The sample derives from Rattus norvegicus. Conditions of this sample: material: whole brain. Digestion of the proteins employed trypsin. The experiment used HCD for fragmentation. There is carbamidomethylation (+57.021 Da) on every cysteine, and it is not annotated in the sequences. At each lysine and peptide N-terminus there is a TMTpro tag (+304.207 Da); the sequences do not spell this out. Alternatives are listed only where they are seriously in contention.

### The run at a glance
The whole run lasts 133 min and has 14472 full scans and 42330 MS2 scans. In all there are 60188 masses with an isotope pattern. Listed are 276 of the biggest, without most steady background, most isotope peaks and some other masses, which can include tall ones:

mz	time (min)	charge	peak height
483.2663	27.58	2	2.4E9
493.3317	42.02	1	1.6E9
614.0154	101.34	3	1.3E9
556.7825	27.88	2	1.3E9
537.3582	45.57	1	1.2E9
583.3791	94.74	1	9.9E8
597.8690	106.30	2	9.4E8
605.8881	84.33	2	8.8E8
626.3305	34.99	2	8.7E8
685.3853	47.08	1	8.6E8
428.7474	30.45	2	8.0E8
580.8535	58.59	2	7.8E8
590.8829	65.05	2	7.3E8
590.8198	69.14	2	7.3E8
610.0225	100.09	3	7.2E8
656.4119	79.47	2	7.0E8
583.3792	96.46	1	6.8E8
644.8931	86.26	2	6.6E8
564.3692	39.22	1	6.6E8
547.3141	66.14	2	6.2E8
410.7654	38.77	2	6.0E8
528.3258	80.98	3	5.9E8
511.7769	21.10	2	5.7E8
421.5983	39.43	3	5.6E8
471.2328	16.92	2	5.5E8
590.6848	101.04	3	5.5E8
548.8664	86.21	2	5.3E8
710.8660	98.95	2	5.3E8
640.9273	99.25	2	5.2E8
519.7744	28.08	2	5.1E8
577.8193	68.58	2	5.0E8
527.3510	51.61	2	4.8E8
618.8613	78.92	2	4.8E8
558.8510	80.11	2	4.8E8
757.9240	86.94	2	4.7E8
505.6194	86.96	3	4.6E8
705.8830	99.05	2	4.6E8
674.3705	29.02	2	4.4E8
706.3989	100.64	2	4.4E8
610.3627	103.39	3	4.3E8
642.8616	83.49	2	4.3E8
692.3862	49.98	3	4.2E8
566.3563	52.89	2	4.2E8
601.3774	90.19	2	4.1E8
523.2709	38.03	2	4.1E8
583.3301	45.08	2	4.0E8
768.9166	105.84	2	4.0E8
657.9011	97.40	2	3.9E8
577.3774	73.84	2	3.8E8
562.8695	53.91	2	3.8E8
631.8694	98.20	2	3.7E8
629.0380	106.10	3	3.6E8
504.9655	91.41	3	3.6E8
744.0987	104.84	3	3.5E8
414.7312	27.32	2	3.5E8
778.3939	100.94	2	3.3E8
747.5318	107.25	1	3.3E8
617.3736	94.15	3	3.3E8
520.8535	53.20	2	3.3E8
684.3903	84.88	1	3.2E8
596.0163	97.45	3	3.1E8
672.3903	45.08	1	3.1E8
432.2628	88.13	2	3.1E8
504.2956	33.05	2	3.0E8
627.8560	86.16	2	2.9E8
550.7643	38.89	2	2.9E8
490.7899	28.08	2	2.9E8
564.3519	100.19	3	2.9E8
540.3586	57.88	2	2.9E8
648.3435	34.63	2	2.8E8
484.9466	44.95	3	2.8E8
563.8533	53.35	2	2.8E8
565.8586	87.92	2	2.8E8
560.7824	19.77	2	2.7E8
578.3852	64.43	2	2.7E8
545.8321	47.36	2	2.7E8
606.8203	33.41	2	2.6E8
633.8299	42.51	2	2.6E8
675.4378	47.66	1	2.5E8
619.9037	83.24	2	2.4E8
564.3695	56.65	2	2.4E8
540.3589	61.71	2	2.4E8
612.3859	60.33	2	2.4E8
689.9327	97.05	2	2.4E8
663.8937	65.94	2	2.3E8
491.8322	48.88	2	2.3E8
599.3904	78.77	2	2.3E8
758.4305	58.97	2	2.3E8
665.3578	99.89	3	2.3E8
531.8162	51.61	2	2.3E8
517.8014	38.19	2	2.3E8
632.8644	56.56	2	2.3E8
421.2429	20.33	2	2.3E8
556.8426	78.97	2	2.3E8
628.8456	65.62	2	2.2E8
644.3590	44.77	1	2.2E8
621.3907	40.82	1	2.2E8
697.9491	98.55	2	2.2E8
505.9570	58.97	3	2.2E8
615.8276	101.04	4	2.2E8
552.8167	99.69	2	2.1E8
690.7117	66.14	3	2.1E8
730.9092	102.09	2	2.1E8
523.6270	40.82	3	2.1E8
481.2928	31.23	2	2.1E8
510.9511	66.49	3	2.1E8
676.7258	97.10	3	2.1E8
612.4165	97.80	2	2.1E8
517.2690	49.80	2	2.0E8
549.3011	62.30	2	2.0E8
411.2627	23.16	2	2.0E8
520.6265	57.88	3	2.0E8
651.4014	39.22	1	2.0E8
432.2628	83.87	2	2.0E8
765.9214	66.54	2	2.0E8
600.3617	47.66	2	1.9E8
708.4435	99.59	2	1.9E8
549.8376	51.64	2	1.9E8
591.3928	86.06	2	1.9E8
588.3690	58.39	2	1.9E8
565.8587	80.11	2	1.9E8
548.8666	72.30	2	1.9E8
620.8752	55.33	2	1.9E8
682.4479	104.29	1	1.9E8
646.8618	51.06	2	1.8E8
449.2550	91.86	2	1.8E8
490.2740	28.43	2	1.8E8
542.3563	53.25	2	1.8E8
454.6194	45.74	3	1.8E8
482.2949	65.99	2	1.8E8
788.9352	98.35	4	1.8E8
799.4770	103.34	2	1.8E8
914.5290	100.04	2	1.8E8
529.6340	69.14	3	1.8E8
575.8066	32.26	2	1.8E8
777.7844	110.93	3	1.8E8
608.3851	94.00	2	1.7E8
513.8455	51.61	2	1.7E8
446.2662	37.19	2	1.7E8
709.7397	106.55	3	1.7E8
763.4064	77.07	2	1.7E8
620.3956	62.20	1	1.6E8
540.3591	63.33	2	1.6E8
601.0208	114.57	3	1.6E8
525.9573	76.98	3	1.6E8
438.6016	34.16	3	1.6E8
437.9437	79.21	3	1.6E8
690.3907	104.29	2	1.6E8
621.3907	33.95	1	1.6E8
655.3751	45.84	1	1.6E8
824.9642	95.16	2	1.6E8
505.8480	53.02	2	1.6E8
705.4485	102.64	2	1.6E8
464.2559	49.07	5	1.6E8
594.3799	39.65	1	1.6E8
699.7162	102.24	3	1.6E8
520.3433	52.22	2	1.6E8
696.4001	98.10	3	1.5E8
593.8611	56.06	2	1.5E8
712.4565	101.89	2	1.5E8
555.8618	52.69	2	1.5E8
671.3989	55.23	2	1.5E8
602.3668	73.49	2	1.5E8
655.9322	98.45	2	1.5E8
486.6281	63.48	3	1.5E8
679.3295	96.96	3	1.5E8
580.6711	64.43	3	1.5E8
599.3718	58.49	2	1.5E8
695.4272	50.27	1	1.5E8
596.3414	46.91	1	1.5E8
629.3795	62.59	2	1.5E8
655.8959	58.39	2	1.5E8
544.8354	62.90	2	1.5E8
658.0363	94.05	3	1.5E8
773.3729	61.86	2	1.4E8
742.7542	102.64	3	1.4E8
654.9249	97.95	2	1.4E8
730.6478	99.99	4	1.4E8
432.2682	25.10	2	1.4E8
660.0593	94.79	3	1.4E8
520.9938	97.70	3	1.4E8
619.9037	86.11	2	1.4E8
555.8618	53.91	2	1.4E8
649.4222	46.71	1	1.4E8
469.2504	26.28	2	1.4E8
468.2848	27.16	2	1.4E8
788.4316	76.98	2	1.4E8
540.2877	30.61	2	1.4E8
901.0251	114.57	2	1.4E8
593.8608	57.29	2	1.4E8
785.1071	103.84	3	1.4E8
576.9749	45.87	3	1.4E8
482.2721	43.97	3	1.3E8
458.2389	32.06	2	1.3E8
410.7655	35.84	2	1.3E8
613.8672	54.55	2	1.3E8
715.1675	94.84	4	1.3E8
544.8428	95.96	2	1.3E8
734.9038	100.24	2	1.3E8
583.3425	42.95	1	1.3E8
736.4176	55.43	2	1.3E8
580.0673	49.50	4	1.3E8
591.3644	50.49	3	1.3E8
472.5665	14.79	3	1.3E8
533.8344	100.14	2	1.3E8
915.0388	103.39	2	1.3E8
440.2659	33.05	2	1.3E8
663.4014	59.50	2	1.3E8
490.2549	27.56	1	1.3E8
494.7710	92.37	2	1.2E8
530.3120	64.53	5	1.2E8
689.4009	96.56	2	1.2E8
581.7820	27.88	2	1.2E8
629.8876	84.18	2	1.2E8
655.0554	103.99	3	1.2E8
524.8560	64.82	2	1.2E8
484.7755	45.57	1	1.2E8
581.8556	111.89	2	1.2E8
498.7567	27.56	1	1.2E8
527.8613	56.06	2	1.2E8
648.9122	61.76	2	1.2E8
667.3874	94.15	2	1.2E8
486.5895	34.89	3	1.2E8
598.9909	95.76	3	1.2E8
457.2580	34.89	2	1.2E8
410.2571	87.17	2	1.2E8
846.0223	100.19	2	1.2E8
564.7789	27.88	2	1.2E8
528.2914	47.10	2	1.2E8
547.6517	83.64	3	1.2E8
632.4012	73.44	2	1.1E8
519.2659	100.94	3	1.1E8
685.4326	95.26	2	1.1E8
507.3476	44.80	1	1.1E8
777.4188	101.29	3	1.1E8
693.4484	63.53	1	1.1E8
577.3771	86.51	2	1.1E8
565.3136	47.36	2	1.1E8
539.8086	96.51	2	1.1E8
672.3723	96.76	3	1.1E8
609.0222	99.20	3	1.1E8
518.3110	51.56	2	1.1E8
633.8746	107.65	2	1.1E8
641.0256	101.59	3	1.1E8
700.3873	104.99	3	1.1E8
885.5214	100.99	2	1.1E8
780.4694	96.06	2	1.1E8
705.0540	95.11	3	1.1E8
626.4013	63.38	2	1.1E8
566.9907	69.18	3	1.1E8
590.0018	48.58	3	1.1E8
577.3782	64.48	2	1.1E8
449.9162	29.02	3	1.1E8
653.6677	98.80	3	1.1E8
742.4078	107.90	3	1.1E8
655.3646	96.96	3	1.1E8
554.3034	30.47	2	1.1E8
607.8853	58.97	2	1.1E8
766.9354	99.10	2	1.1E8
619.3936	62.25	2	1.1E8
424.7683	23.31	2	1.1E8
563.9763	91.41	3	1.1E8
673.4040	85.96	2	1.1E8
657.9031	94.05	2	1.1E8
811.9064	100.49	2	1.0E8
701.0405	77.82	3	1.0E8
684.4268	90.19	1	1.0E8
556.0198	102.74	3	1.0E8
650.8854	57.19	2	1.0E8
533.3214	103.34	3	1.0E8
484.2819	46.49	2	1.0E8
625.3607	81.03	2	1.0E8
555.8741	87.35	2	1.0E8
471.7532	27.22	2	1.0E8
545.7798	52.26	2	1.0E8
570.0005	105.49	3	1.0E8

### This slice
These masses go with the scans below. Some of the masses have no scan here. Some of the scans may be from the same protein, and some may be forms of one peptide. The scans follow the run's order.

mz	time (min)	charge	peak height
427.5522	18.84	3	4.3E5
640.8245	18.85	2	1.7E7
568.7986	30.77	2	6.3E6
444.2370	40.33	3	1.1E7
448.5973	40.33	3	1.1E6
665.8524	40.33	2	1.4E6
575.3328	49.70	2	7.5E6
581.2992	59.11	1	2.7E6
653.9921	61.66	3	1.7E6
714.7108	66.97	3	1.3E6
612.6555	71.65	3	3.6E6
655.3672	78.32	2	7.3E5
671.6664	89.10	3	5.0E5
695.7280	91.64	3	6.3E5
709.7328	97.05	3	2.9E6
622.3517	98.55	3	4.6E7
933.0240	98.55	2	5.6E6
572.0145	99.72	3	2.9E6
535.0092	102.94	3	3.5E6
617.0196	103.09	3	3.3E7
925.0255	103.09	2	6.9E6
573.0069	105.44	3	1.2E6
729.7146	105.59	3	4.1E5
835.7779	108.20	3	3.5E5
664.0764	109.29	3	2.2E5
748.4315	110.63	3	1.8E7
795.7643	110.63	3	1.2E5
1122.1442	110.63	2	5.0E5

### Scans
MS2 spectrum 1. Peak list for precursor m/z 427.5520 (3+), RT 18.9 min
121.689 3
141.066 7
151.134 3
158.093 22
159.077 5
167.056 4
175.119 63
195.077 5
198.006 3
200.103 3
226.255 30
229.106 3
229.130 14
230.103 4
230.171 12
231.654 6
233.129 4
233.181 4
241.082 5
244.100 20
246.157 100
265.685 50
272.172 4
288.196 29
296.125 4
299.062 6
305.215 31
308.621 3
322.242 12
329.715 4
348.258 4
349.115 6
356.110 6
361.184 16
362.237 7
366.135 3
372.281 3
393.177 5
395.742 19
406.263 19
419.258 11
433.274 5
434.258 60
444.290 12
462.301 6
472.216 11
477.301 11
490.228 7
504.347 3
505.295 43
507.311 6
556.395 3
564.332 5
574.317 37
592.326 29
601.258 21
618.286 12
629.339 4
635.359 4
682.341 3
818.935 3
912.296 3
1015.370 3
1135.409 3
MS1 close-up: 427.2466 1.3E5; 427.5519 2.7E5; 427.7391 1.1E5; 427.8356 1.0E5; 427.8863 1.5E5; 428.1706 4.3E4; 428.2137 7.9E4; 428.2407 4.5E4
Labelled peaks: {"175.119": "y1 +R", "246.157": "y2 +A", "361.184": "y3 +D", "490.228": "y4 +E", "618.286": "y5 +Q", "434.258": "b1 +E", "505.295": "b2 +A", "592.326": "b3 +S", "158.093": "y1-NH3", "229.130": "y2-NH3", "472.216": "y4-H2O", "601.258": "y5-NH3", "574.317": "b3-H2O", "406.263": "a1", "477.301": "a2", "564.332": "a3", "141.066": "int AS-H2O", "159.077": "int AS", "200.103": "int AQ", "305.215": "tag ion"}
Interpretation: EASAQEDAR (0.99)

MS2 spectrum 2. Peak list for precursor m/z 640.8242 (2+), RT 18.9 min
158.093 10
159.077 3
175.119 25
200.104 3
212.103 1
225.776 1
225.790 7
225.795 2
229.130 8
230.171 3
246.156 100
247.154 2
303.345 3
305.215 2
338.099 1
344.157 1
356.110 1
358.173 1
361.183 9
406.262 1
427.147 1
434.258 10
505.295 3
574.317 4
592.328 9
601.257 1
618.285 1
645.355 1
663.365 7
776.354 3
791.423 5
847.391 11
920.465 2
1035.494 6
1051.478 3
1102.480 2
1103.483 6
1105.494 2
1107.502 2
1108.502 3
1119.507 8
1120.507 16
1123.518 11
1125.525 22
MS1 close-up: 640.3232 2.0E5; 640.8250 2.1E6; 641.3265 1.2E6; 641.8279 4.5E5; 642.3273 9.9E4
The same neutral mass as scan 1, in a different charge state and at about the same time. Recurring here: that scan's b1, b2, b3, y1, y2, y3 and y5.
Labelled peaks: {"175.119": "y1 +R", "246.156": "y2 +A", "361.183": "y3 +D", "618.285": "y5 +QE", "776.354": "y7 +SA", "847.391": "y8 +A", "434.258": "b1 +E", "505.295": "b2 +A", "592.328": "b3 +S", "663.365": "b4 +A", "791.423": "b5 +Q", "920.465": "b6 +E", "1035.494": "b7 +D", "158.093": "y1-NH3", "229.130": "y2-NH3", "344.157": "y3-NH3", "601.257": "y5-NH3", "574.317": "b3-H2O", "645.355": "b4-H2O", "406.262": "a1", "159.077": "int AS", "200.104": "int AQ", "358.173": "int ASAQ", "305.215": "tag ion"}
Interpretation: EASAQEDAR (0.99)

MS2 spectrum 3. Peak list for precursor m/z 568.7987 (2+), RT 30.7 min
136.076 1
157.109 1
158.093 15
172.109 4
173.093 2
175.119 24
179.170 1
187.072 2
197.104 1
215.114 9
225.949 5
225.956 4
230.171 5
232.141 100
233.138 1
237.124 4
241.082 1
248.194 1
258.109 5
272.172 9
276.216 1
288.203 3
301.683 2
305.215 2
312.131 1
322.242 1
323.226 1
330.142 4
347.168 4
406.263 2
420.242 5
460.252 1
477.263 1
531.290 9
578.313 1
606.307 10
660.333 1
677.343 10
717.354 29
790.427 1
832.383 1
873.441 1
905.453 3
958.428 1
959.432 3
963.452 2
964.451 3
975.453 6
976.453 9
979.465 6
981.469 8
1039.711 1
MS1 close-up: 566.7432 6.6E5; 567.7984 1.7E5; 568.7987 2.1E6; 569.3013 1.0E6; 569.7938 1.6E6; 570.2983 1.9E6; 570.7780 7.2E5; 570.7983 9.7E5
Labelled peaks: {"175.119": "y1 +R", "232.141": "y2 +G", "347.168": "y3 +D", "460.252": "y4 +I", "531.290": "y5 +A", "660.333": "y6 +E", "717.354": "y7 +G", "420.242": "b1 +D", "477.263": "b2 +G", "606.307": "b3 +E", "677.343": "b4 +A", "790.427": "b5 +I", "905.453": "b6 +D", "157.109": "y1-H2O", "158.093": "y1-NH3", "215.114": "y2-NH3", "330.142": "y3-NH3", "578.313": "a3", "187.072": "int GE", "258.109": "int GEA", "305.215": "tag ion"}
Interpretation: DGEAIDGR (0.99)

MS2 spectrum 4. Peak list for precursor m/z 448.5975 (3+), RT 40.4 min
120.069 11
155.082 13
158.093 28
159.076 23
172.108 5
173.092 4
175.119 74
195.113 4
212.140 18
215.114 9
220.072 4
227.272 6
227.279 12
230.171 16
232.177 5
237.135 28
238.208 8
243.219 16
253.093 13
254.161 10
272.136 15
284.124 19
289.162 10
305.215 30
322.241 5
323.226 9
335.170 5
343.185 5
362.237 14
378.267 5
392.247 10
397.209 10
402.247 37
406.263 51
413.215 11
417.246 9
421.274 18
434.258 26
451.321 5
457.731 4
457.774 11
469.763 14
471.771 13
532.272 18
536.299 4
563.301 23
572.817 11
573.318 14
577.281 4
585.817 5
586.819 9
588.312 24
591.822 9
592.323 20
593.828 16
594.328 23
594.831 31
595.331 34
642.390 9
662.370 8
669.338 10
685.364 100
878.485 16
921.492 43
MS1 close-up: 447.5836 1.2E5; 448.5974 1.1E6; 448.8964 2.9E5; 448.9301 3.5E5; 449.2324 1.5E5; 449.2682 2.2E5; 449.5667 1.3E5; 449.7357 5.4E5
Labelled peaks: {"175.119": "y1 +R", "289.162": "y3 +GG", "402.247": "y4 +L", "588.312": "y6 +GE", "685.364": "y7 +P", "343.185": "y7++", "469.763": "y9++ +PR", "406.263": "b1 +T", "471.771": "b6++", "158.093": "y1-NH3", "215.114": "y2-NH3", "272.136": "y3-NH3", "921.492": "y9-NH3", "642.390": "b3-NH3", "378.267": "a1", "155.082": "int PG", "254.161": "int PR", "284.124": "int PGE", "397.209": "int PGEL", "305.215": "tag ion"}
Interpretation: TPRPGELGGR (0.99)

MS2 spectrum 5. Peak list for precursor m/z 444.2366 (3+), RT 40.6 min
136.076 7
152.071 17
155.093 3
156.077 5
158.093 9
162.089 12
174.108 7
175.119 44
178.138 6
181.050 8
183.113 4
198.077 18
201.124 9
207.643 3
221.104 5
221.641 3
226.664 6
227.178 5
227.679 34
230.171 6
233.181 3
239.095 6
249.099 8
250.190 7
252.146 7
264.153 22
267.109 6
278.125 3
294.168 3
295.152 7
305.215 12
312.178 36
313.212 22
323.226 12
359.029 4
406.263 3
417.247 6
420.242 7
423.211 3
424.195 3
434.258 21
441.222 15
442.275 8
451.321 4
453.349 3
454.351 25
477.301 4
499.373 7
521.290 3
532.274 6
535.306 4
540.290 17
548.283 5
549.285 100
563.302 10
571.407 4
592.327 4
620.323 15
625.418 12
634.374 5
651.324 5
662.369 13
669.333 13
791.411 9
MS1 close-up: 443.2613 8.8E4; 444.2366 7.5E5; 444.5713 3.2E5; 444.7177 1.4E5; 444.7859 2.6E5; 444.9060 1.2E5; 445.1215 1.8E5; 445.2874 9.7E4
Labelled peaks: {"175.119": "y1 +R", "312.178": "y2 +H", "441.222": "y3 +E", "540.290": "y4 +V", "669.333": "y5 +E", "434.258": "b1 +E", "549.285": "b2 +D", "662.369": "b3 +L", "791.411": "b4 +E", "158.093": "y1-NH3", "294.168": "y2-H2O", "295.152": "y2-NH3", "423.211": "y3-H2O", "424.195": "y3-NH3", "651.324": "y5-H2O", "406.263": "a1", "521.290": "a2", "634.374": "a3", "249.099": "int EH-H2O", "267.109": "int EH", "305.215": "tag ion"}
Interpretation: EDLEVEHR (0.99)

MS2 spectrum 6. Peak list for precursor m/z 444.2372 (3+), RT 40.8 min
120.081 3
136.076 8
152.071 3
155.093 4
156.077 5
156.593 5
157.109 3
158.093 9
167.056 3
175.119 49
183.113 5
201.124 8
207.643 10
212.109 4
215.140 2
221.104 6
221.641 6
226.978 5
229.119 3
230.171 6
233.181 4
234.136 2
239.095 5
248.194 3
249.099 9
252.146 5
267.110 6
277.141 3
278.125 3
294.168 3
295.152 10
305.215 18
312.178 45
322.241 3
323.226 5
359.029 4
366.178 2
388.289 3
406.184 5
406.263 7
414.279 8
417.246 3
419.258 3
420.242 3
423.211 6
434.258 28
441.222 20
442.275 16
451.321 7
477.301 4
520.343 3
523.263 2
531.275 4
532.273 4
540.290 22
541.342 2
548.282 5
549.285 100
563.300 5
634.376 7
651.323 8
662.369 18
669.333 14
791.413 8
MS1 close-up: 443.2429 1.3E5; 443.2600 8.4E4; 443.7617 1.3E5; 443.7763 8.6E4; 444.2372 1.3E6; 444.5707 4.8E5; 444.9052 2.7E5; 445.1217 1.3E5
The same precursor as scan 5 and at about the same time. The peaks in common include scan 5's b2, b3, b4, y1, y2, y3, y4 and y5.
Labelled peaks: {"175.119": "y1 +R", "312.178": "y2 +H", "156.593": "y2++", "441.222": "y3 +E", "540.290": "y4 +V", "669.333": "y5 +E", "434.258": "b1 +E", "549.285": "b2 +D", "662.369": "b3 +L", "791.413": "b4 +E", "157.109": "y1-H2O", "158.093": "y1-NH3", "294.168": "y2-H2O", "295.152": "y2-NH3", "423.211": "y3-H2O", "212.109": "y3-H2O++", "523.263": "y4-NH3", "651.323": "y5-H2O", "531.275": "b2-H2O", "406.263": "a1", "634.376": "a3", "201.124": "int DL-CO", "229.119": "int DL", "249.099": "int EH-H2O", "267.110": "int EH", "366.178": "int VEH", "305.215": "tag ion"}
Interpretation: EDLEVEHR (0.99)

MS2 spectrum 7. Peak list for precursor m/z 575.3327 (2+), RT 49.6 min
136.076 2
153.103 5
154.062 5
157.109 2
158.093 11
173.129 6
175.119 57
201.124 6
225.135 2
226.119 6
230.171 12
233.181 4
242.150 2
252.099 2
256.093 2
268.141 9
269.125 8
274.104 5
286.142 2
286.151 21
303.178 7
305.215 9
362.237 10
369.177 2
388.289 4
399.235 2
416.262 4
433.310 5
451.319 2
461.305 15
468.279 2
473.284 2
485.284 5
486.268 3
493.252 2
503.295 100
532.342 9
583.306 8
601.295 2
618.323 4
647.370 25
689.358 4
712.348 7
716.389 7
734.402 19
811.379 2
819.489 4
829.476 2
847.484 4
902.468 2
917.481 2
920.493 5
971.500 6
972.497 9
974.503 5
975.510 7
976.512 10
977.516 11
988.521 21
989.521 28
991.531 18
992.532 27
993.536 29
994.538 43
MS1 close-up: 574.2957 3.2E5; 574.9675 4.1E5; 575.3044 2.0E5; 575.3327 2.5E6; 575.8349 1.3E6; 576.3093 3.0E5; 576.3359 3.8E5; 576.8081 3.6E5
Labelled peaks: {"175.119": "y1 +R", "303.178": "y2 +Q", "416.262": "y3 +L", "503.295": "y4 +S", "618.323": "y5 +D", "689.358": "y6 +A", "362.237": "b1 +G", "461.305": "b2 +V", "532.342": "b3 +A", "647.370": "b4 +D", "734.402": "b5 +S", "847.484": "b6 +L", "157.109": "y1-H2O", "158.093": "y1-NH3", "286.151": "y2-NH3", "399.235": "y3-NH3", "485.284": "y4-H2O", "486.268": "y4-NH3", "601.295": "y5-NH3", "716.389": "b5-H2O", "829.476": "b6-H2O", "433.310": "a2", "819.489": "a6", "173.129": "int SL-CO", "201.124": "int SL", "242.150": "int LQ", "256.093": "int ADS-H2O", "274.104": "int ADS", "286.142": "int VAD", "305.215": "tag ion"}
Interpretation: GVADSLQR (0.99)

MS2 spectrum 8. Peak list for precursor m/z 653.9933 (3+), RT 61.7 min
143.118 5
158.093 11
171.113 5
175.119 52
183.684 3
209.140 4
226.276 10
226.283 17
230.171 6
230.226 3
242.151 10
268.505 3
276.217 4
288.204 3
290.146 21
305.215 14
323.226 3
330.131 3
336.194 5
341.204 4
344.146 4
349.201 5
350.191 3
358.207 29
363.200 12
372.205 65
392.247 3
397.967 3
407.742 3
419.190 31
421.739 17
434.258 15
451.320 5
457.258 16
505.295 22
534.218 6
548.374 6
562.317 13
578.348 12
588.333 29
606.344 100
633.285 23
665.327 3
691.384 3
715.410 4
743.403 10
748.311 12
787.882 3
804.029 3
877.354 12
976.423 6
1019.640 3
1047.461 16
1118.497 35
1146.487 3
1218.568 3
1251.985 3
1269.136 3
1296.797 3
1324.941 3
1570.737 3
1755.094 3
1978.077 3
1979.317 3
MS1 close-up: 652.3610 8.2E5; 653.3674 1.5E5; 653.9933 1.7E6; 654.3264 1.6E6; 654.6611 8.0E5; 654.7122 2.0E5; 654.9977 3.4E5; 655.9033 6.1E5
Labelled peaks: {"175.119": "y1 +R", "290.146": "y2 +D", "419.190": "y3 +E", "534.218": "y4 +D", "633.285": "y5 +V", "748.311": "y6 +D", "877.354": "y7 +E", "976.423": "y8 +V", "1047.461": "y9 +A", "1118.497": "y10 +A", "434.258": "b1 +E", "505.295": "b2 +A", "606.344": "b3 +T", "743.403": "b4 +H", "372.205": "b4++", "421.739": "b5++ +V", "457.258": "b6++ +A", "158.093": "y1-NH3", "588.333": "b3-H2O", "363.200": "b4-H2O++", "578.348": "a3", "715.410": "a4", "143.118": "int VA-CO", "171.113": "int VA", "242.151": "int VAA", "330.131": "int DVD", "344.146": "int VED", "305.215": "tag ion"}
Interpretation: EATHVAAVEDVDEDR (0.99)

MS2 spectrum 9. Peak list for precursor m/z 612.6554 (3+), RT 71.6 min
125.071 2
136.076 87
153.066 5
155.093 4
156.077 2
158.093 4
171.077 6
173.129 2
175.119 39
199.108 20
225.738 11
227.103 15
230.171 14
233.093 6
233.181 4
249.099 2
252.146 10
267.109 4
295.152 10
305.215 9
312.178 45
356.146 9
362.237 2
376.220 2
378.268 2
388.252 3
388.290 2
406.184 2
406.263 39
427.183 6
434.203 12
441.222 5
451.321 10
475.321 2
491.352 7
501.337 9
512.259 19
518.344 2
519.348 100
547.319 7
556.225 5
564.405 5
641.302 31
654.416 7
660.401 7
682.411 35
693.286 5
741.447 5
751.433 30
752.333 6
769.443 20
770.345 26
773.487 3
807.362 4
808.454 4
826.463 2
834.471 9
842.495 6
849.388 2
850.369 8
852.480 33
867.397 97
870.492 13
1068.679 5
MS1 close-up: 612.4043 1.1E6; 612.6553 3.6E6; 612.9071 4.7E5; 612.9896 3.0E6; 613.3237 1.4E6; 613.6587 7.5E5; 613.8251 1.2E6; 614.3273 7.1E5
Labelled peaks: {"175.119": "y1 +R", "312.178": "y2 +H", "441.222": "y3 +E", "512.259": "y4 +A", "641.302": "y5 +E", "770.345": "y6 +E", "867.397": "y7 +P", "434.203": "y7++", "406.263": "b1 +T", "519.348": "b2 +L", "682.411": "b3 +Y", "769.443": "b4 +S", "870.492": "b5 +T", "158.093": "y1-NH3", "295.152": "y2-NH3", "752.333": "y6-H2O", "849.388": "y7-H2O", "850.369": "y7-NH3", "501.337": "b2-H2O", "751.433": "b4-H2O", "852.480": "b5-H2O", "378.268": "a1", "491.352": "a2", "654.416": "a3", "741.447": "a4", "842.495": "a5", "199.108": "int PE-CO", "227.103": "int PE", "249.099": "int EH-H2O", "267.109": "int EH", "356.146": "int PEE", "427.183": "int PEEA", "556.225": "int PEEAE", "693.286": "int PEEAEH", "136.076": "immonium Y", "305.215": "tag ion"}
Interpretation: TLYSTVPEEAEHR (0.99)

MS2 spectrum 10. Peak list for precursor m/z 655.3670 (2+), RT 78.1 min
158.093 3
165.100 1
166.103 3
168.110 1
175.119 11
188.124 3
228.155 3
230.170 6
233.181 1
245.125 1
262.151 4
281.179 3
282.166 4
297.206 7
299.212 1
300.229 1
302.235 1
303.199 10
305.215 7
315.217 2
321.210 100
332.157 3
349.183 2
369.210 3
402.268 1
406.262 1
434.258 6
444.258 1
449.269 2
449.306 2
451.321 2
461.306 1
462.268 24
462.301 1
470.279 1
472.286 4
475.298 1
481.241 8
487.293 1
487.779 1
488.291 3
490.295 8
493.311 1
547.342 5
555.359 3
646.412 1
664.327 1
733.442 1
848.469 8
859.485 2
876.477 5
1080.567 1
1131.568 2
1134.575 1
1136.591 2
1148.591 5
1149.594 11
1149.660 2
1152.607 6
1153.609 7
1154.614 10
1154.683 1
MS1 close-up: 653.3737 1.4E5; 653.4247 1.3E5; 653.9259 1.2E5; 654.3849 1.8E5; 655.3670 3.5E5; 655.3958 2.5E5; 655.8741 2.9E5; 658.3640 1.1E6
Labelled peaks: {"175.119": "y1 +R", "262.151": "y2 +S", "349.183": "y3 +S", "462.268": "y4 +I", "664.327": "y6 +SD", "876.477": "y8 +LV", "434.258": "b1 +E", "547.342": "b2 +L", "646.412": "b3 +V", "733.442": "b4 +S", "848.469": "b5 +D", "158.093": "y1-NH3", "245.125": "y2-NH3", "332.157": "y3-NH3", "444.258": "y4-H2O", "406.262": "a1", "305.215": "tag ion"}
Interpretation: ELVSDISSR (0.99)

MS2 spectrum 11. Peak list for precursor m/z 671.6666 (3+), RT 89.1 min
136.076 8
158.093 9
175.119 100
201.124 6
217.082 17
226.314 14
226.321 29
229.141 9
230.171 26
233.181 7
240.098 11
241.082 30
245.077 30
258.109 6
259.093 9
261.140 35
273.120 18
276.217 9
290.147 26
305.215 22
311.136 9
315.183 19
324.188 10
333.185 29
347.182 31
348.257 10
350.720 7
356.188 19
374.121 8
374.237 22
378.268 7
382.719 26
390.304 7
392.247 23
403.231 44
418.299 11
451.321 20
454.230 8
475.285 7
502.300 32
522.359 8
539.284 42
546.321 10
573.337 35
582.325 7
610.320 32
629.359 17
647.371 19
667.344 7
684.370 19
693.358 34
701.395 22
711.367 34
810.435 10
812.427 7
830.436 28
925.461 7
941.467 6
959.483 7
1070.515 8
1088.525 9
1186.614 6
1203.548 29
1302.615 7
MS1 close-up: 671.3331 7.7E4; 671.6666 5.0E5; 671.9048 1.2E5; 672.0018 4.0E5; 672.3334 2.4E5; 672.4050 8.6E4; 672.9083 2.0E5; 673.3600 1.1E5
Labelled peaks: {"175.119": "y1 +R", "290.147": "y2 +D", "403.231": "y3 +L", "502.300": "y4 +V", "573.337": "y5 +A", "701.395": "y6 +Q", "830.436": "y7 +E", "959.483": "y8 +E", "1088.525": "y9 +E", "1203.548": "y10 +D", "1302.615": "y11 +V", "392.247": "b1 +S", "539.284": "b2 +M(+15.99)", "610.320": "b3 +A", "711.367": "b4 +T", "810.435": "b5 +V", "925.461": "b6 +D", "158.093": "y1-NH3", "273.120": "y2-NH3", "684.370": "y6-NH3", "812.427": "y7-H2O", "941.467": "y8-H2O", "1070.515": "y9-H2O", "475.285": "b2-CH4SO", "546.321": "b3-CH4SO", "647.371": "b4-CH4SO", "693.358": "b4-H2O", "582.325": "a3", "201.124": "int TV", "217.082": "int DE-CO", "240.098": "int EQ-H2O", "241.082": "int EE-H2O", "245.077": "int DE", "258.109": "int EQ", "259.093": "int EE", "374.121": "int DEE", "305.215": "tag ion"}
Interpretation: SM(+15.99)ATVDEEEQAVLDR (0.99)

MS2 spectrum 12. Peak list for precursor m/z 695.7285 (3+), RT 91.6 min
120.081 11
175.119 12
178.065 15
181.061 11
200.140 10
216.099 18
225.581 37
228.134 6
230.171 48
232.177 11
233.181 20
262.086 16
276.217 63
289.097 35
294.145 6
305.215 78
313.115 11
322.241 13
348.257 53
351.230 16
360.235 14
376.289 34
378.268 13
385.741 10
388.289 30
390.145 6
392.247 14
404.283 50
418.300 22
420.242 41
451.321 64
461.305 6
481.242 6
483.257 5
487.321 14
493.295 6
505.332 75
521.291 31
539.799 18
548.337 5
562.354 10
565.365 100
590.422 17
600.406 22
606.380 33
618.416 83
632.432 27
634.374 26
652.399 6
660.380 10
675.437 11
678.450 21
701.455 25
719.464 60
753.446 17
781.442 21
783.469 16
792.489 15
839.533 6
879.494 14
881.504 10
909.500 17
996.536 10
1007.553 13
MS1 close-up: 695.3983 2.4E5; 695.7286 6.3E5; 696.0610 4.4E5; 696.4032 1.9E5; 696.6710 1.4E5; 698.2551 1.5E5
Labelled peaks: {"451.321": "y1 +K", "565.365": "y2 +N", "678.450": "y3 +I", "792.489": "y4 +N", "404.283": "b1 +V", "505.332": "b2 +T", "618.416": "b3 +I", "719.464": "b4 +T", "879.494": "b5 +C", "1007.553": "b6 +Q", "548.337": "y2-NH3", "487.321": "b2-H2O", "600.406": "b3-H2O", "701.455": "b4-H2O", "376.289": "a1", "590.422": "a3", "390.145": "int TCQ", "305.215": "tag ion"}
Interpretation: VTITCQASQNINK (0.99)

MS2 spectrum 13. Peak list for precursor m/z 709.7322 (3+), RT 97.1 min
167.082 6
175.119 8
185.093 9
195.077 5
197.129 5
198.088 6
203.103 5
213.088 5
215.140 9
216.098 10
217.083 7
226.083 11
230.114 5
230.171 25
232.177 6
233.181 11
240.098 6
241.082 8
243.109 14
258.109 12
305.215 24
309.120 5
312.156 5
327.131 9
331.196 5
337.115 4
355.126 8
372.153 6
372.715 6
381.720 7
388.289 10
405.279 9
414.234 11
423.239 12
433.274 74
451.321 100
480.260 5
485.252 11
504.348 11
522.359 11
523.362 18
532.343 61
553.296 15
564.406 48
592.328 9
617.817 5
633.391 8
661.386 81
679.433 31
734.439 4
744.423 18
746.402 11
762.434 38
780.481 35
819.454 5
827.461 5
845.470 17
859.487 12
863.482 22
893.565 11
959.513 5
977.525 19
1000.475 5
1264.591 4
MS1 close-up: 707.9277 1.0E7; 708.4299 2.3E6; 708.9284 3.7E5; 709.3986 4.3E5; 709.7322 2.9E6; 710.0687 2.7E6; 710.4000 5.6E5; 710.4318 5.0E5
Labelled peaks: {"451.321": "y1 +K", "564.406": "y2 +L", "679.433": "y3 +D", "780.481": "y4 +T", "893.565": "y5 +L", "433.274": "b1 +Q", "532.343": "b2 +V", "661.386": "b3 +E", "762.434": "b4 +T", "863.482": "b5 +T", "977.525": "b6 +N", "744.423": "b4-H2O", "845.470": "b5-H2O", "959.513": "b6-H2O", "405.279": "a1", "504.348": "a2", "633.391": "a3", "734.439": "a4", "185.093": "int TT-H2O", "197.129": "int LT-H2O", "198.088": "int TN-H2O", "203.103": "int TT", "215.140": "int LT", "216.098": "int TN", "217.083": "int TD", "230.114": "int QE-CO", "240.098": "int QE-H2O", "243.109": "int NQ", "258.109": "int QE", "372.153": "int NQE", "305.215": "tag ion"}
Interpretation: QVETTNQELTDLK (0.99)

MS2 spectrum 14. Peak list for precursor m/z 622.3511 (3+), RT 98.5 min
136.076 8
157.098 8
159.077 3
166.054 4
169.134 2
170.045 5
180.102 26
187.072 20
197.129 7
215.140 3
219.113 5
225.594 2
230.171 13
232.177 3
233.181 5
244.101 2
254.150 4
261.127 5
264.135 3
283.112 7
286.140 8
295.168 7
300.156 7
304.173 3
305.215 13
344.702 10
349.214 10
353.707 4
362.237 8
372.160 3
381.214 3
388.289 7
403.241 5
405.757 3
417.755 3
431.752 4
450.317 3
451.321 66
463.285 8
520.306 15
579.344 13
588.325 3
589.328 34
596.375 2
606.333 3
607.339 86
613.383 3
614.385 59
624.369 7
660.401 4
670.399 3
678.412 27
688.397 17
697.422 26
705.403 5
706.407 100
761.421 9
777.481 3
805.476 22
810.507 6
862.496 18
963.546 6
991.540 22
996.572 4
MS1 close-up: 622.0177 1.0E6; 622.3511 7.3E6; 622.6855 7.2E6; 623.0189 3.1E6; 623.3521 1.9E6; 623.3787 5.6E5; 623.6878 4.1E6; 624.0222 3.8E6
Labelled peaks: {"451.321": "y1 +K", "614.385": "y2 +Y", "761.421": "y3 +M(+15.99)", "381.214": "y3++", "362.237": "b1 +G", "463.285": "b2 +T", "520.306": "b3 +G", "607.339": "b4 +S", "706.407": "b5 +V", "805.476": "b6 +V", "862.496": "b7 +G", "991.540": "b8 +E", "596.375": "y2-H2O", "697.422": "y3-CH4SO", "349.214": "y3-CH4SO++", "810.507": "y4-CH4SO", "996.572": "y6-CH4SO", "589.328": "b4-H2O", "688.397": "b5-H2O", "579.344": "a4", "678.412": "a5", "777.481": "a6", "963.546": "a8", "157.098": "int VG", "159.077": "int TG", "187.072": "int GE", "261.127": "int LM(+15.99)", "286.140": "int VGE", "300.156": "int GEL", "136.076": "immonium Y", "305.215": "tag ion"}
Interpretation: GTGSVVGELM(+15.99)YK (0.99)

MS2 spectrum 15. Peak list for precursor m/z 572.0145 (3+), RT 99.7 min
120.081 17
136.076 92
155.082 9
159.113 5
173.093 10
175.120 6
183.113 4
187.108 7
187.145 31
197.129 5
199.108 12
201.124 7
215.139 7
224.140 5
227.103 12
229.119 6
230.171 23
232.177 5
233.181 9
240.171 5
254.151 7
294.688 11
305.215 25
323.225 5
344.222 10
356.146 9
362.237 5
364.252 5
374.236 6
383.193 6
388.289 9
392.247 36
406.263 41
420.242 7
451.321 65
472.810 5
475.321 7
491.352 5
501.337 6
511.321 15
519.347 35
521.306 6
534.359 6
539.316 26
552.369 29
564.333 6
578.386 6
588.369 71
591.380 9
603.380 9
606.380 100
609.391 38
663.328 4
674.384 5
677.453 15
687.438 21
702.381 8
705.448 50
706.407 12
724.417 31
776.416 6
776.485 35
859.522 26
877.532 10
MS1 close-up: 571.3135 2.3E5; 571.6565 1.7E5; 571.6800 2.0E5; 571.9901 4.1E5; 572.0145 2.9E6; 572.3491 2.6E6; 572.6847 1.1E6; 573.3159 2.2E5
Labelled peaks: {"451.321": "y1 +K", "552.369": "y2 +T", "609.391": "y3 +G", "724.417": "y4 +D", "406.263": "b1 +T", "519.347": "b2 +I", "606.380": "b3 +S", "705.448": "b4 +V", "776.485": "b5 +A", "877.532": "b6 +T", "534.359": "y2-H2O", "591.380": "y3-H2O", "706.407": "y4-H2O", "501.337": "b2-H2O", "588.369": "b3-H2O", "687.438": "b4-H2O", "859.522": "b6-H2O", "491.352": "a2", "578.386": "a3", "677.453": "a4", "155.082": "int AT-H2O", "159.113": "int SV-CO", "173.093": "int AT", "183.113": "int IS-H2O", "187.108": "int SV", "187.145": "int TL-CO", "197.129": "int TL-H2O", "201.124": "int IS", "215.139": "int TL", "229.119": "int LD", "305.215": "tag ion"}
Interpretation: TISVATLDGTK (0.99)

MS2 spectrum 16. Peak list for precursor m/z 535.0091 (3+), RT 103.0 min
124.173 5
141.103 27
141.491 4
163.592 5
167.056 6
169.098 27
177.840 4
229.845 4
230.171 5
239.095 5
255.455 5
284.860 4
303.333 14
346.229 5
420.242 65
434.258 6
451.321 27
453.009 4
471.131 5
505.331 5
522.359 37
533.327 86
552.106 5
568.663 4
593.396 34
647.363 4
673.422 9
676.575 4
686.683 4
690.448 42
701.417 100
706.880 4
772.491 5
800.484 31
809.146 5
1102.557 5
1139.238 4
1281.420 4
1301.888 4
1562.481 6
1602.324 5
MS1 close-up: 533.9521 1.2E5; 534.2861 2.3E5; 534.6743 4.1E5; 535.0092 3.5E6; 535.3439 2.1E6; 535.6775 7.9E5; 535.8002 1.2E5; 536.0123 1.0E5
Labelled peaks: {"451.321": "y1 +K", "522.359": "y2 +A", "593.396": "y3 +A", "690.448": "y4 +P", "420.242": "b1 +D", "533.327": "b2 +I", "701.417": "b4 +PA", "800.484": "b5 +V", "673.422": "y4-NH3", "505.331": "a2", "772.491": "a5", "141.103": "int PA-CO", "169.098": "int PA"}
Interpretation: DIPAVLPAAK (0.99)

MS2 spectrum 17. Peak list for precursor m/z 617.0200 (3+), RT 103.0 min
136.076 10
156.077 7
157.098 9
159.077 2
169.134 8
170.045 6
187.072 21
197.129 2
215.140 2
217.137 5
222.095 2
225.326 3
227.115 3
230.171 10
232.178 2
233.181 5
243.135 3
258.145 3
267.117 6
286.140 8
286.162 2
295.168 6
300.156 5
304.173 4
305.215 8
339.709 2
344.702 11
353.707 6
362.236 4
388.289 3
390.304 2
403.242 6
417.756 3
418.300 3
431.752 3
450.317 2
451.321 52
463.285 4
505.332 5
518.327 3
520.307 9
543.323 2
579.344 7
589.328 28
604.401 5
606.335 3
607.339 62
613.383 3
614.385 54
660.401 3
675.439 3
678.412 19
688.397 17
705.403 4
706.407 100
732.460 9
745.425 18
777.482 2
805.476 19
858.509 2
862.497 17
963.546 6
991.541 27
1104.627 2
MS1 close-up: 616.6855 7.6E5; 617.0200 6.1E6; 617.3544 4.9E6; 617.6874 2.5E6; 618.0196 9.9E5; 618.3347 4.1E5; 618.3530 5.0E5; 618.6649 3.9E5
Relative to scan 14, this peptide measures about 15.99 Da lighter. The peaks in common include that scan's b3, b4, b5, b6, b7, b8, y1 and y2. Moved by the same mass: scan 14's y3 to 745.425.
Labelled peaks: {"451.321": "y1 +K", "614.385": "y2 +Y", "745.425": "y3 +M", "858.509": "y4 +L", "362.236": "b1 +G", "463.285": "b2 +T", "520.307": "b3 +G", "607.339": "b4 +S", "706.407": "b5 +V", "805.476": "b6 +V", "862.497": "b7 +G", "991.541": "b8 +E", "1104.627": "b9 +L", "589.328": "b4-H2O", "688.397": "b5-H2O", "579.344": "a4", "678.412": "a5", "777.482": "a6", "963.546": "a8", "157.098": "int VG", "159.077": "int TG", "187.072": "int GE", "215.140": "int EL-CO", "243.135": "int EL", "286.140": "int VGE", "300.156": "int GEL", "136.076": "immonium Y", "305.215": "tag ion"}
Interpretation: GTGSVVGELMYK (0.99)

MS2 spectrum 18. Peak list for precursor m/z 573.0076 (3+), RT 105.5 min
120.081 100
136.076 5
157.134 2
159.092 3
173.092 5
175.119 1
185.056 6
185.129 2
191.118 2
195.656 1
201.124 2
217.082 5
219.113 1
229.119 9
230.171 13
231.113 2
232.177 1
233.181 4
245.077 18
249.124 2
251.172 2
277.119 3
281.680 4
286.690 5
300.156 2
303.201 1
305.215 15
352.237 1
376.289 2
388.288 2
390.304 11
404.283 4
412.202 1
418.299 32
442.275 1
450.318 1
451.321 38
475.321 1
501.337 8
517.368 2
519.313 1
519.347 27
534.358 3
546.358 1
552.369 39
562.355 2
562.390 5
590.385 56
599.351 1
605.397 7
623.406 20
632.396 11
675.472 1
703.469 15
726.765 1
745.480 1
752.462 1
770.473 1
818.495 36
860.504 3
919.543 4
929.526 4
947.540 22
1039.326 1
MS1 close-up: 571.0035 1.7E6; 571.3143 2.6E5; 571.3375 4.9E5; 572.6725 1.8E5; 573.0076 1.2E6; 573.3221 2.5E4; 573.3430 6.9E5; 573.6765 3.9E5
Labelled peaks: {"451.321": "y1 +K", "552.369": "y2 +T", "623.406": "y3 +A", "770.473": "y4 +F", "418.299": "b1 +I", "519.347": "b2 +T", "590.385": "b3 +A", "703.469": "b4 +L", "818.495": "b5 +D", "947.540": "b6 +E", "534.358": "y2-H2O", "605.397": "y3-H2O", "303.201": "y3-H2O++", "752.462": "y4-H2O", "501.337": "b2-H2O", "929.526": "b6-H2O", "390.304": "a1", "562.390": "a3", "675.472": "a4", "919.543": "a6", "157.134": "int AL-CO", "173.092": "int TA", "185.129": "int AL", "191.118": "int FA-CO", "201.124": "int LD-CO", "217.082": "int DE-CO", "219.113": "int FA", "229.119": "int LD", "245.077": "int DE", "249.124": "int EF-CO", "277.119": "int EF", "300.156": "int ALD", "120.081": "immonium F", "305.215": "tag ion"}
Interpretation: ITALDEFATK (0.99)

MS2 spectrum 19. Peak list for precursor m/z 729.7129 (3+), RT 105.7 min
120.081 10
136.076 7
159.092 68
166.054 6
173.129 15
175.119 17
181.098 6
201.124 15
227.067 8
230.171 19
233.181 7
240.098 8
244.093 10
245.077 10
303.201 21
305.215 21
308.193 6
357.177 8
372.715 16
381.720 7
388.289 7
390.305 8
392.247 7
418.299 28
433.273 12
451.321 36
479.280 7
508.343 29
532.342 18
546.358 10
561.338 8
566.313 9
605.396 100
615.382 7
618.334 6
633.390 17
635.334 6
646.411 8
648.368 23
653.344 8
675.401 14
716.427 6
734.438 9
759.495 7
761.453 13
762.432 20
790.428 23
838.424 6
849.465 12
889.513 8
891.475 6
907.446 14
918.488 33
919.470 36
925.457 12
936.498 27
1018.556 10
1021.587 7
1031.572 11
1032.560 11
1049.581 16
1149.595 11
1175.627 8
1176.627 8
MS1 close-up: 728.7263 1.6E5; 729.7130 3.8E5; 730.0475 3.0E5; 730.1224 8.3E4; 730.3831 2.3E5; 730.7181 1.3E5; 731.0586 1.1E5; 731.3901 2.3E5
Labelled peaks: {"175.119": "y1 +R", "561.338": "y5", "648.368": "y6 +S", "761.453": "y7 +I", "889.513": "y8 +Q", "1018.556": "y9 +E", "1149.595": "y10 +M", "392.247": "b1 +S", "479.280": "b2 +S", "566.313": "b3 +S", "653.344": "b4 +S", "838.424": "b6 +QG", "925.457": "b7 +S", "372.715": "y7-NH3++", "635.334": "b4-H2O", "907.446": "b7-H2O", "305.215": "tag ion"}
Interpretation: SSSSQGSLMEQISSVVTR (0.99)

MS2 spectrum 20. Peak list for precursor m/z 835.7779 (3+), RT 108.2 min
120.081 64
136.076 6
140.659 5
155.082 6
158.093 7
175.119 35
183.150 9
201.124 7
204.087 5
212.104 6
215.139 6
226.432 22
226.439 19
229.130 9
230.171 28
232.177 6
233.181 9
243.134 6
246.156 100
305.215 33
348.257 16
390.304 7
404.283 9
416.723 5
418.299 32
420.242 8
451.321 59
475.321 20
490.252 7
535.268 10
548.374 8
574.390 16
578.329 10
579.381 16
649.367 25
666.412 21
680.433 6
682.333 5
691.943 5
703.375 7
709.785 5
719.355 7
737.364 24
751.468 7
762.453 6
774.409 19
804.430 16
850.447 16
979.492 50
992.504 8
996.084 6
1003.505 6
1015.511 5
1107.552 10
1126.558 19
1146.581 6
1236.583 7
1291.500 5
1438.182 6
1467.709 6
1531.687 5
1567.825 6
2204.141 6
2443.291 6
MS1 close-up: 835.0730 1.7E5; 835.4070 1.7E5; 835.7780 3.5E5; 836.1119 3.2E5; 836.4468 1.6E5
Labelled peaks: {"451.321": "y1 +K", "579.381": "y2 +Q", "666.412": "y3 +S", "420.242": "b1 +D", "535.268": "b2 +D", "737.364": "b4 +TT", "850.447": "b5 +I", "979.492": "b6 +E", "1126.558": "b7 +F", "719.355": "b4-H2O", "120.081": "immonium F", "305.215": "tag ion"}
Interpretation: DDTTIEFLELTEQSQK (0.99)

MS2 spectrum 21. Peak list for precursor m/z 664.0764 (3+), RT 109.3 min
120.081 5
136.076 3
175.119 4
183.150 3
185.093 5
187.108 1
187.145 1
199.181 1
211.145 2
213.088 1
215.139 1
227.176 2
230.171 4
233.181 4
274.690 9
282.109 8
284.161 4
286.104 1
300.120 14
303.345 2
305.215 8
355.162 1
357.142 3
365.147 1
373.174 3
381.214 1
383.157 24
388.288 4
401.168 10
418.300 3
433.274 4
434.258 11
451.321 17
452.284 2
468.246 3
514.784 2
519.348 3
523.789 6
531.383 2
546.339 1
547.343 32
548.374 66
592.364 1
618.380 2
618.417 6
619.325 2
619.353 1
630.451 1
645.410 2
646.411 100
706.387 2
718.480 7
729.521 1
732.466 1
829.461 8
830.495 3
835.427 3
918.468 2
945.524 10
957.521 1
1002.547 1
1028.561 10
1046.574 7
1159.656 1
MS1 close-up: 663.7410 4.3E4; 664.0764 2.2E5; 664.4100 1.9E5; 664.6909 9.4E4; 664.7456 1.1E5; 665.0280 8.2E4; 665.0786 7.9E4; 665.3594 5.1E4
Labelled peaks: {"451.321": "y1 +K", "548.374": "y2 +P", "274.690": "y2++", "718.480": "y4 +GL", "434.258": "b1 +E", "547.343": "b2 +L", "646.411": "b3 +V", "830.495": "b5 +PS", "945.524": "b6 +D", "1046.574": "b7 +T", "1159.656": "b8 +L", "1028.561": "b7-H2O", "519.348": "a2", "618.417": "a3", "183.150": "int LP-CO", "185.093": "int PS", "187.145": "int TL-CO", "199.181": "int LL-CO", "211.145": "int LP", "215.139": "int TL", "227.176": "int LL", "282.109": "int PSD-H2O", "284.161": "int VPS", "300.120": "int PSD", "401.168": "int PSDT", "305.215": "tag ion"}
Interpretation: ELVPSDTLLGLPK (0.99)

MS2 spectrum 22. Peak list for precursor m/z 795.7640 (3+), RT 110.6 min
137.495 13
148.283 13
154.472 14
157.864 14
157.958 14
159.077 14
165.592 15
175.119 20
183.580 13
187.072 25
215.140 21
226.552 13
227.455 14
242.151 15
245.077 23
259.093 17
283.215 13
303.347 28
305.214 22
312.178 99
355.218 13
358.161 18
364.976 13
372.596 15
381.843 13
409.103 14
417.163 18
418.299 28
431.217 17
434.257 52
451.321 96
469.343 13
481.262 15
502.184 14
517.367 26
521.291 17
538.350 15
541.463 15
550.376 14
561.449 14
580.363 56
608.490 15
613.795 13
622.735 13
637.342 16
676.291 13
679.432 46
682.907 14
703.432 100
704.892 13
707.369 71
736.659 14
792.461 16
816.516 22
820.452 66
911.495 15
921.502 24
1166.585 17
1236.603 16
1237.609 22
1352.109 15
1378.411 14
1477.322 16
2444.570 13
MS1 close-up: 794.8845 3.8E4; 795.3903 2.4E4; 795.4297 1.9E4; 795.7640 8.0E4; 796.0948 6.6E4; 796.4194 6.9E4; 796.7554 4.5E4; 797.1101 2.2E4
Labelled peaks: {"451.321": "y1 +K", "580.363": "y2 +E", "679.432": "y3 +V", "434.257": "b1 +E", "521.291": "b2 +S", "707.369": "b3 +W", "820.452": "b4 +L", "921.502": "b5 +T", "1236.603": "b8 +GEE", "792.461": "a4", "358.161": "int IED", "417.163": "int TGEE", "305.214": "tag ion", "1237.609": "b8 isotope"}
Interpretation: ESWLTGEEIEDIVEK (0.99)
Probable second peptide in the scan: IVGELEQM(+15.99)VSEDVPLDHR, charge 3, m/z 796.08; its peaks: y1 175.119, y2 312.178, b2 517.367, y5 637.342, b4 703.432, b5 816.516, y10 1166.585

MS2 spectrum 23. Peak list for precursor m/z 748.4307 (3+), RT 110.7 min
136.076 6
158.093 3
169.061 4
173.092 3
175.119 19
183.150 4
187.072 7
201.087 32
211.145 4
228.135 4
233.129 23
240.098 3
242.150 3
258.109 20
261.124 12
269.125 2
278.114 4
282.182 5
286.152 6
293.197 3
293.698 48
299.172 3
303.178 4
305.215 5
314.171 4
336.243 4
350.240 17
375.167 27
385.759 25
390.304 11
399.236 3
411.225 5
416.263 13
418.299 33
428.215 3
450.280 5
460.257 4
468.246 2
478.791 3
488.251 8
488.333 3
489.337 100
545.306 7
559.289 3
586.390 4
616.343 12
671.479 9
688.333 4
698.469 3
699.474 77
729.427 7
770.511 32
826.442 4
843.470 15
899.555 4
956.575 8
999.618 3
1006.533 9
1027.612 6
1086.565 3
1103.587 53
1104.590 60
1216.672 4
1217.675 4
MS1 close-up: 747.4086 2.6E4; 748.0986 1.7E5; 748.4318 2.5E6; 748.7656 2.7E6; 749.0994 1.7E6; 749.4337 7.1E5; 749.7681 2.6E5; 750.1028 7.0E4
Labelled peaks: {"175.119": "y1 +R", "303.178": "y2 +Q", "416.263": "y3 +L", "545.306": "y4 +E", "616.343": "y5 +A", "729.427": "y6 +L", "843.470": "y7 +N", "1006.533": "y8 +Y", "1103.587": "y9 +P", "1216.672": "y10 +L", "418.299": "b1 +I", "489.337": "b2 +A", "586.390": "b3 +P", "699.474": "b4 +L", "770.511": "b5 +A", "899.555": "b6 +E", "956.575": "b7 +G", "1027.612": "b8 +A", "158.093": "y1-NH3", "286.152": "y2-NH3", "399.236": "y3-NH3", "826.442": "y7-NH3", "1086.565": "y9-NH3", "390.304": "a1", "671.479": "a4", "999.618": "a8", "169.061": "int EG-H2O", "173.092": "int AE-CO", "183.150": "int PL-CO", "187.072": "int EG", "201.087": "int AE", "211.145": "int PL", "228.135": "int NL", "233.129": "int PY-CO", "240.098": "int AEG-H2O", "242.150": "int LQ", "258.109": "int AEG", "261.124": "int PY", "278.114": "int YN", "282.182": "int APL", "299.172": "int NLA", "314.171": "int LAE", "375.167": "int PYN", "411.225": "int PLAE", "428.215": "int NLAE", "468.246": "int PLAEG", "488.251": "int LPYN", "559.289": "int PYNLA", "688.333": "int PYNLAE", "136.076": "immonium Y", "305.215": "tag ion", "1104.590": "y9 isotope", "1217.675": "y10 isotope"}
Interpretation: IAPLAEGALPYNLAELQR (0.99)

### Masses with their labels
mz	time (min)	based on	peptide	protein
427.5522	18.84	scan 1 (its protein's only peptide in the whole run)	EASAQEDAR	Ermp1 (rests on one peptide)
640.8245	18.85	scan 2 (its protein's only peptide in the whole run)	EASAQEDAR	Ermp1 (rests on one peptide)
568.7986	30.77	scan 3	DGEAIDGR	Iqgap2
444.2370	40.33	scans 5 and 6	EDLEVEHR	Akap9
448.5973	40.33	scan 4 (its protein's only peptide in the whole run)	TPRPGELGGR	Ngly1 (rests on one peptide)
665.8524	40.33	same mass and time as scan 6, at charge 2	EDLEVEHR	Akap9
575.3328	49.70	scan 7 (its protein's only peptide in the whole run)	GVADSLQR	Tmem132b (rests on one peptide)
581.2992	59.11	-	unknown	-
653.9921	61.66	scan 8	EATHVAAVEDVDEDR	Ahctf1
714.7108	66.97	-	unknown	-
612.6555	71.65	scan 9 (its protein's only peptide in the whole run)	TLYSTVPEEAEHR	Dock10 (rests on one peptide)
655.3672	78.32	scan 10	ELVSDISSR	Ahctf1
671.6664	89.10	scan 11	SM(+15.99)ATVDEEEQAVLDR	Nudcd3
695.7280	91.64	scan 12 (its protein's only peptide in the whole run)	VTITCQASQNINK	RCG53365 (A6KN06) (rests on one peptide)
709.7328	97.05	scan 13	QVETTNQELTDLK	Akap9
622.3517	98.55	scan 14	GTGSVVGELM(+15.99)YK	Slc25a12
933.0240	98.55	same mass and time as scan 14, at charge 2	GTGSVVGELM(+15.99)YK	Slc25a12
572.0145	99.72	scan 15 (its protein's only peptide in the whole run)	TISVATLDGTK	Vldlr (rests on one peptide)
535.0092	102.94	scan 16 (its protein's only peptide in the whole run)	DIPAVLPAAK	Yipf3 (rests on one peptide)
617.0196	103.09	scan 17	GTGSVVGELMYK	Slc25a12
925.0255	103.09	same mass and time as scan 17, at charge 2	GTGSVVGELMYK	Slc25a12
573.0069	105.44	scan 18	ITALDEFATK	Sptan1
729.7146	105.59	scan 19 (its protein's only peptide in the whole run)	SSSSQGSLMEQISSVVTR	Grm5 (rests on one peptide)
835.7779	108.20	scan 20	DDTTIEFLELTEQSQK	Akap9
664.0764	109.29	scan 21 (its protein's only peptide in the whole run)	ELVPSDTLLGLPK	Arhgef1 (rests on one peptide)
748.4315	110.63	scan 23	IAPLAEGALPYNLAELQR	Slc25a12
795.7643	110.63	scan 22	ESWLTGEEIEDIVEK	Iqgap2
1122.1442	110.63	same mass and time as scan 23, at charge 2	IAPLAEGALPYNLAELQR	Slc25a12

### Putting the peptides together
- Scans 3 and 22: 2 peptides of IQ motif containing GTPase activating protein 2 (Iqgap2, A0A8I6AM38). These scans cover residues 632-646 and 1290-1297 of its 1575 residues.
- Scans 5, 6, 13 and 20: 3 peptides of A-kinase anchoring protein 9 (Akap9, A0A0G2K548). These scans cover residues 209-224, 622-629 and 2365-2377 of its 3847 residues.
- Scans 8 and 10: 2 peptides of AT hook containing transcription factor 1 (Ahctf1, A0A0G2K160). These scans cover residues 1751-1765 and 2189-2197 of its 2312 residues.
- Scans 14, 17 and 23: 2 peptides of Electrogenic aspartate/glutamate antiporter SLC25A12, mitochondrial (Slc25a12, F1LX07). These scans cover residues 291-308 and 358-369 of its 676 residues.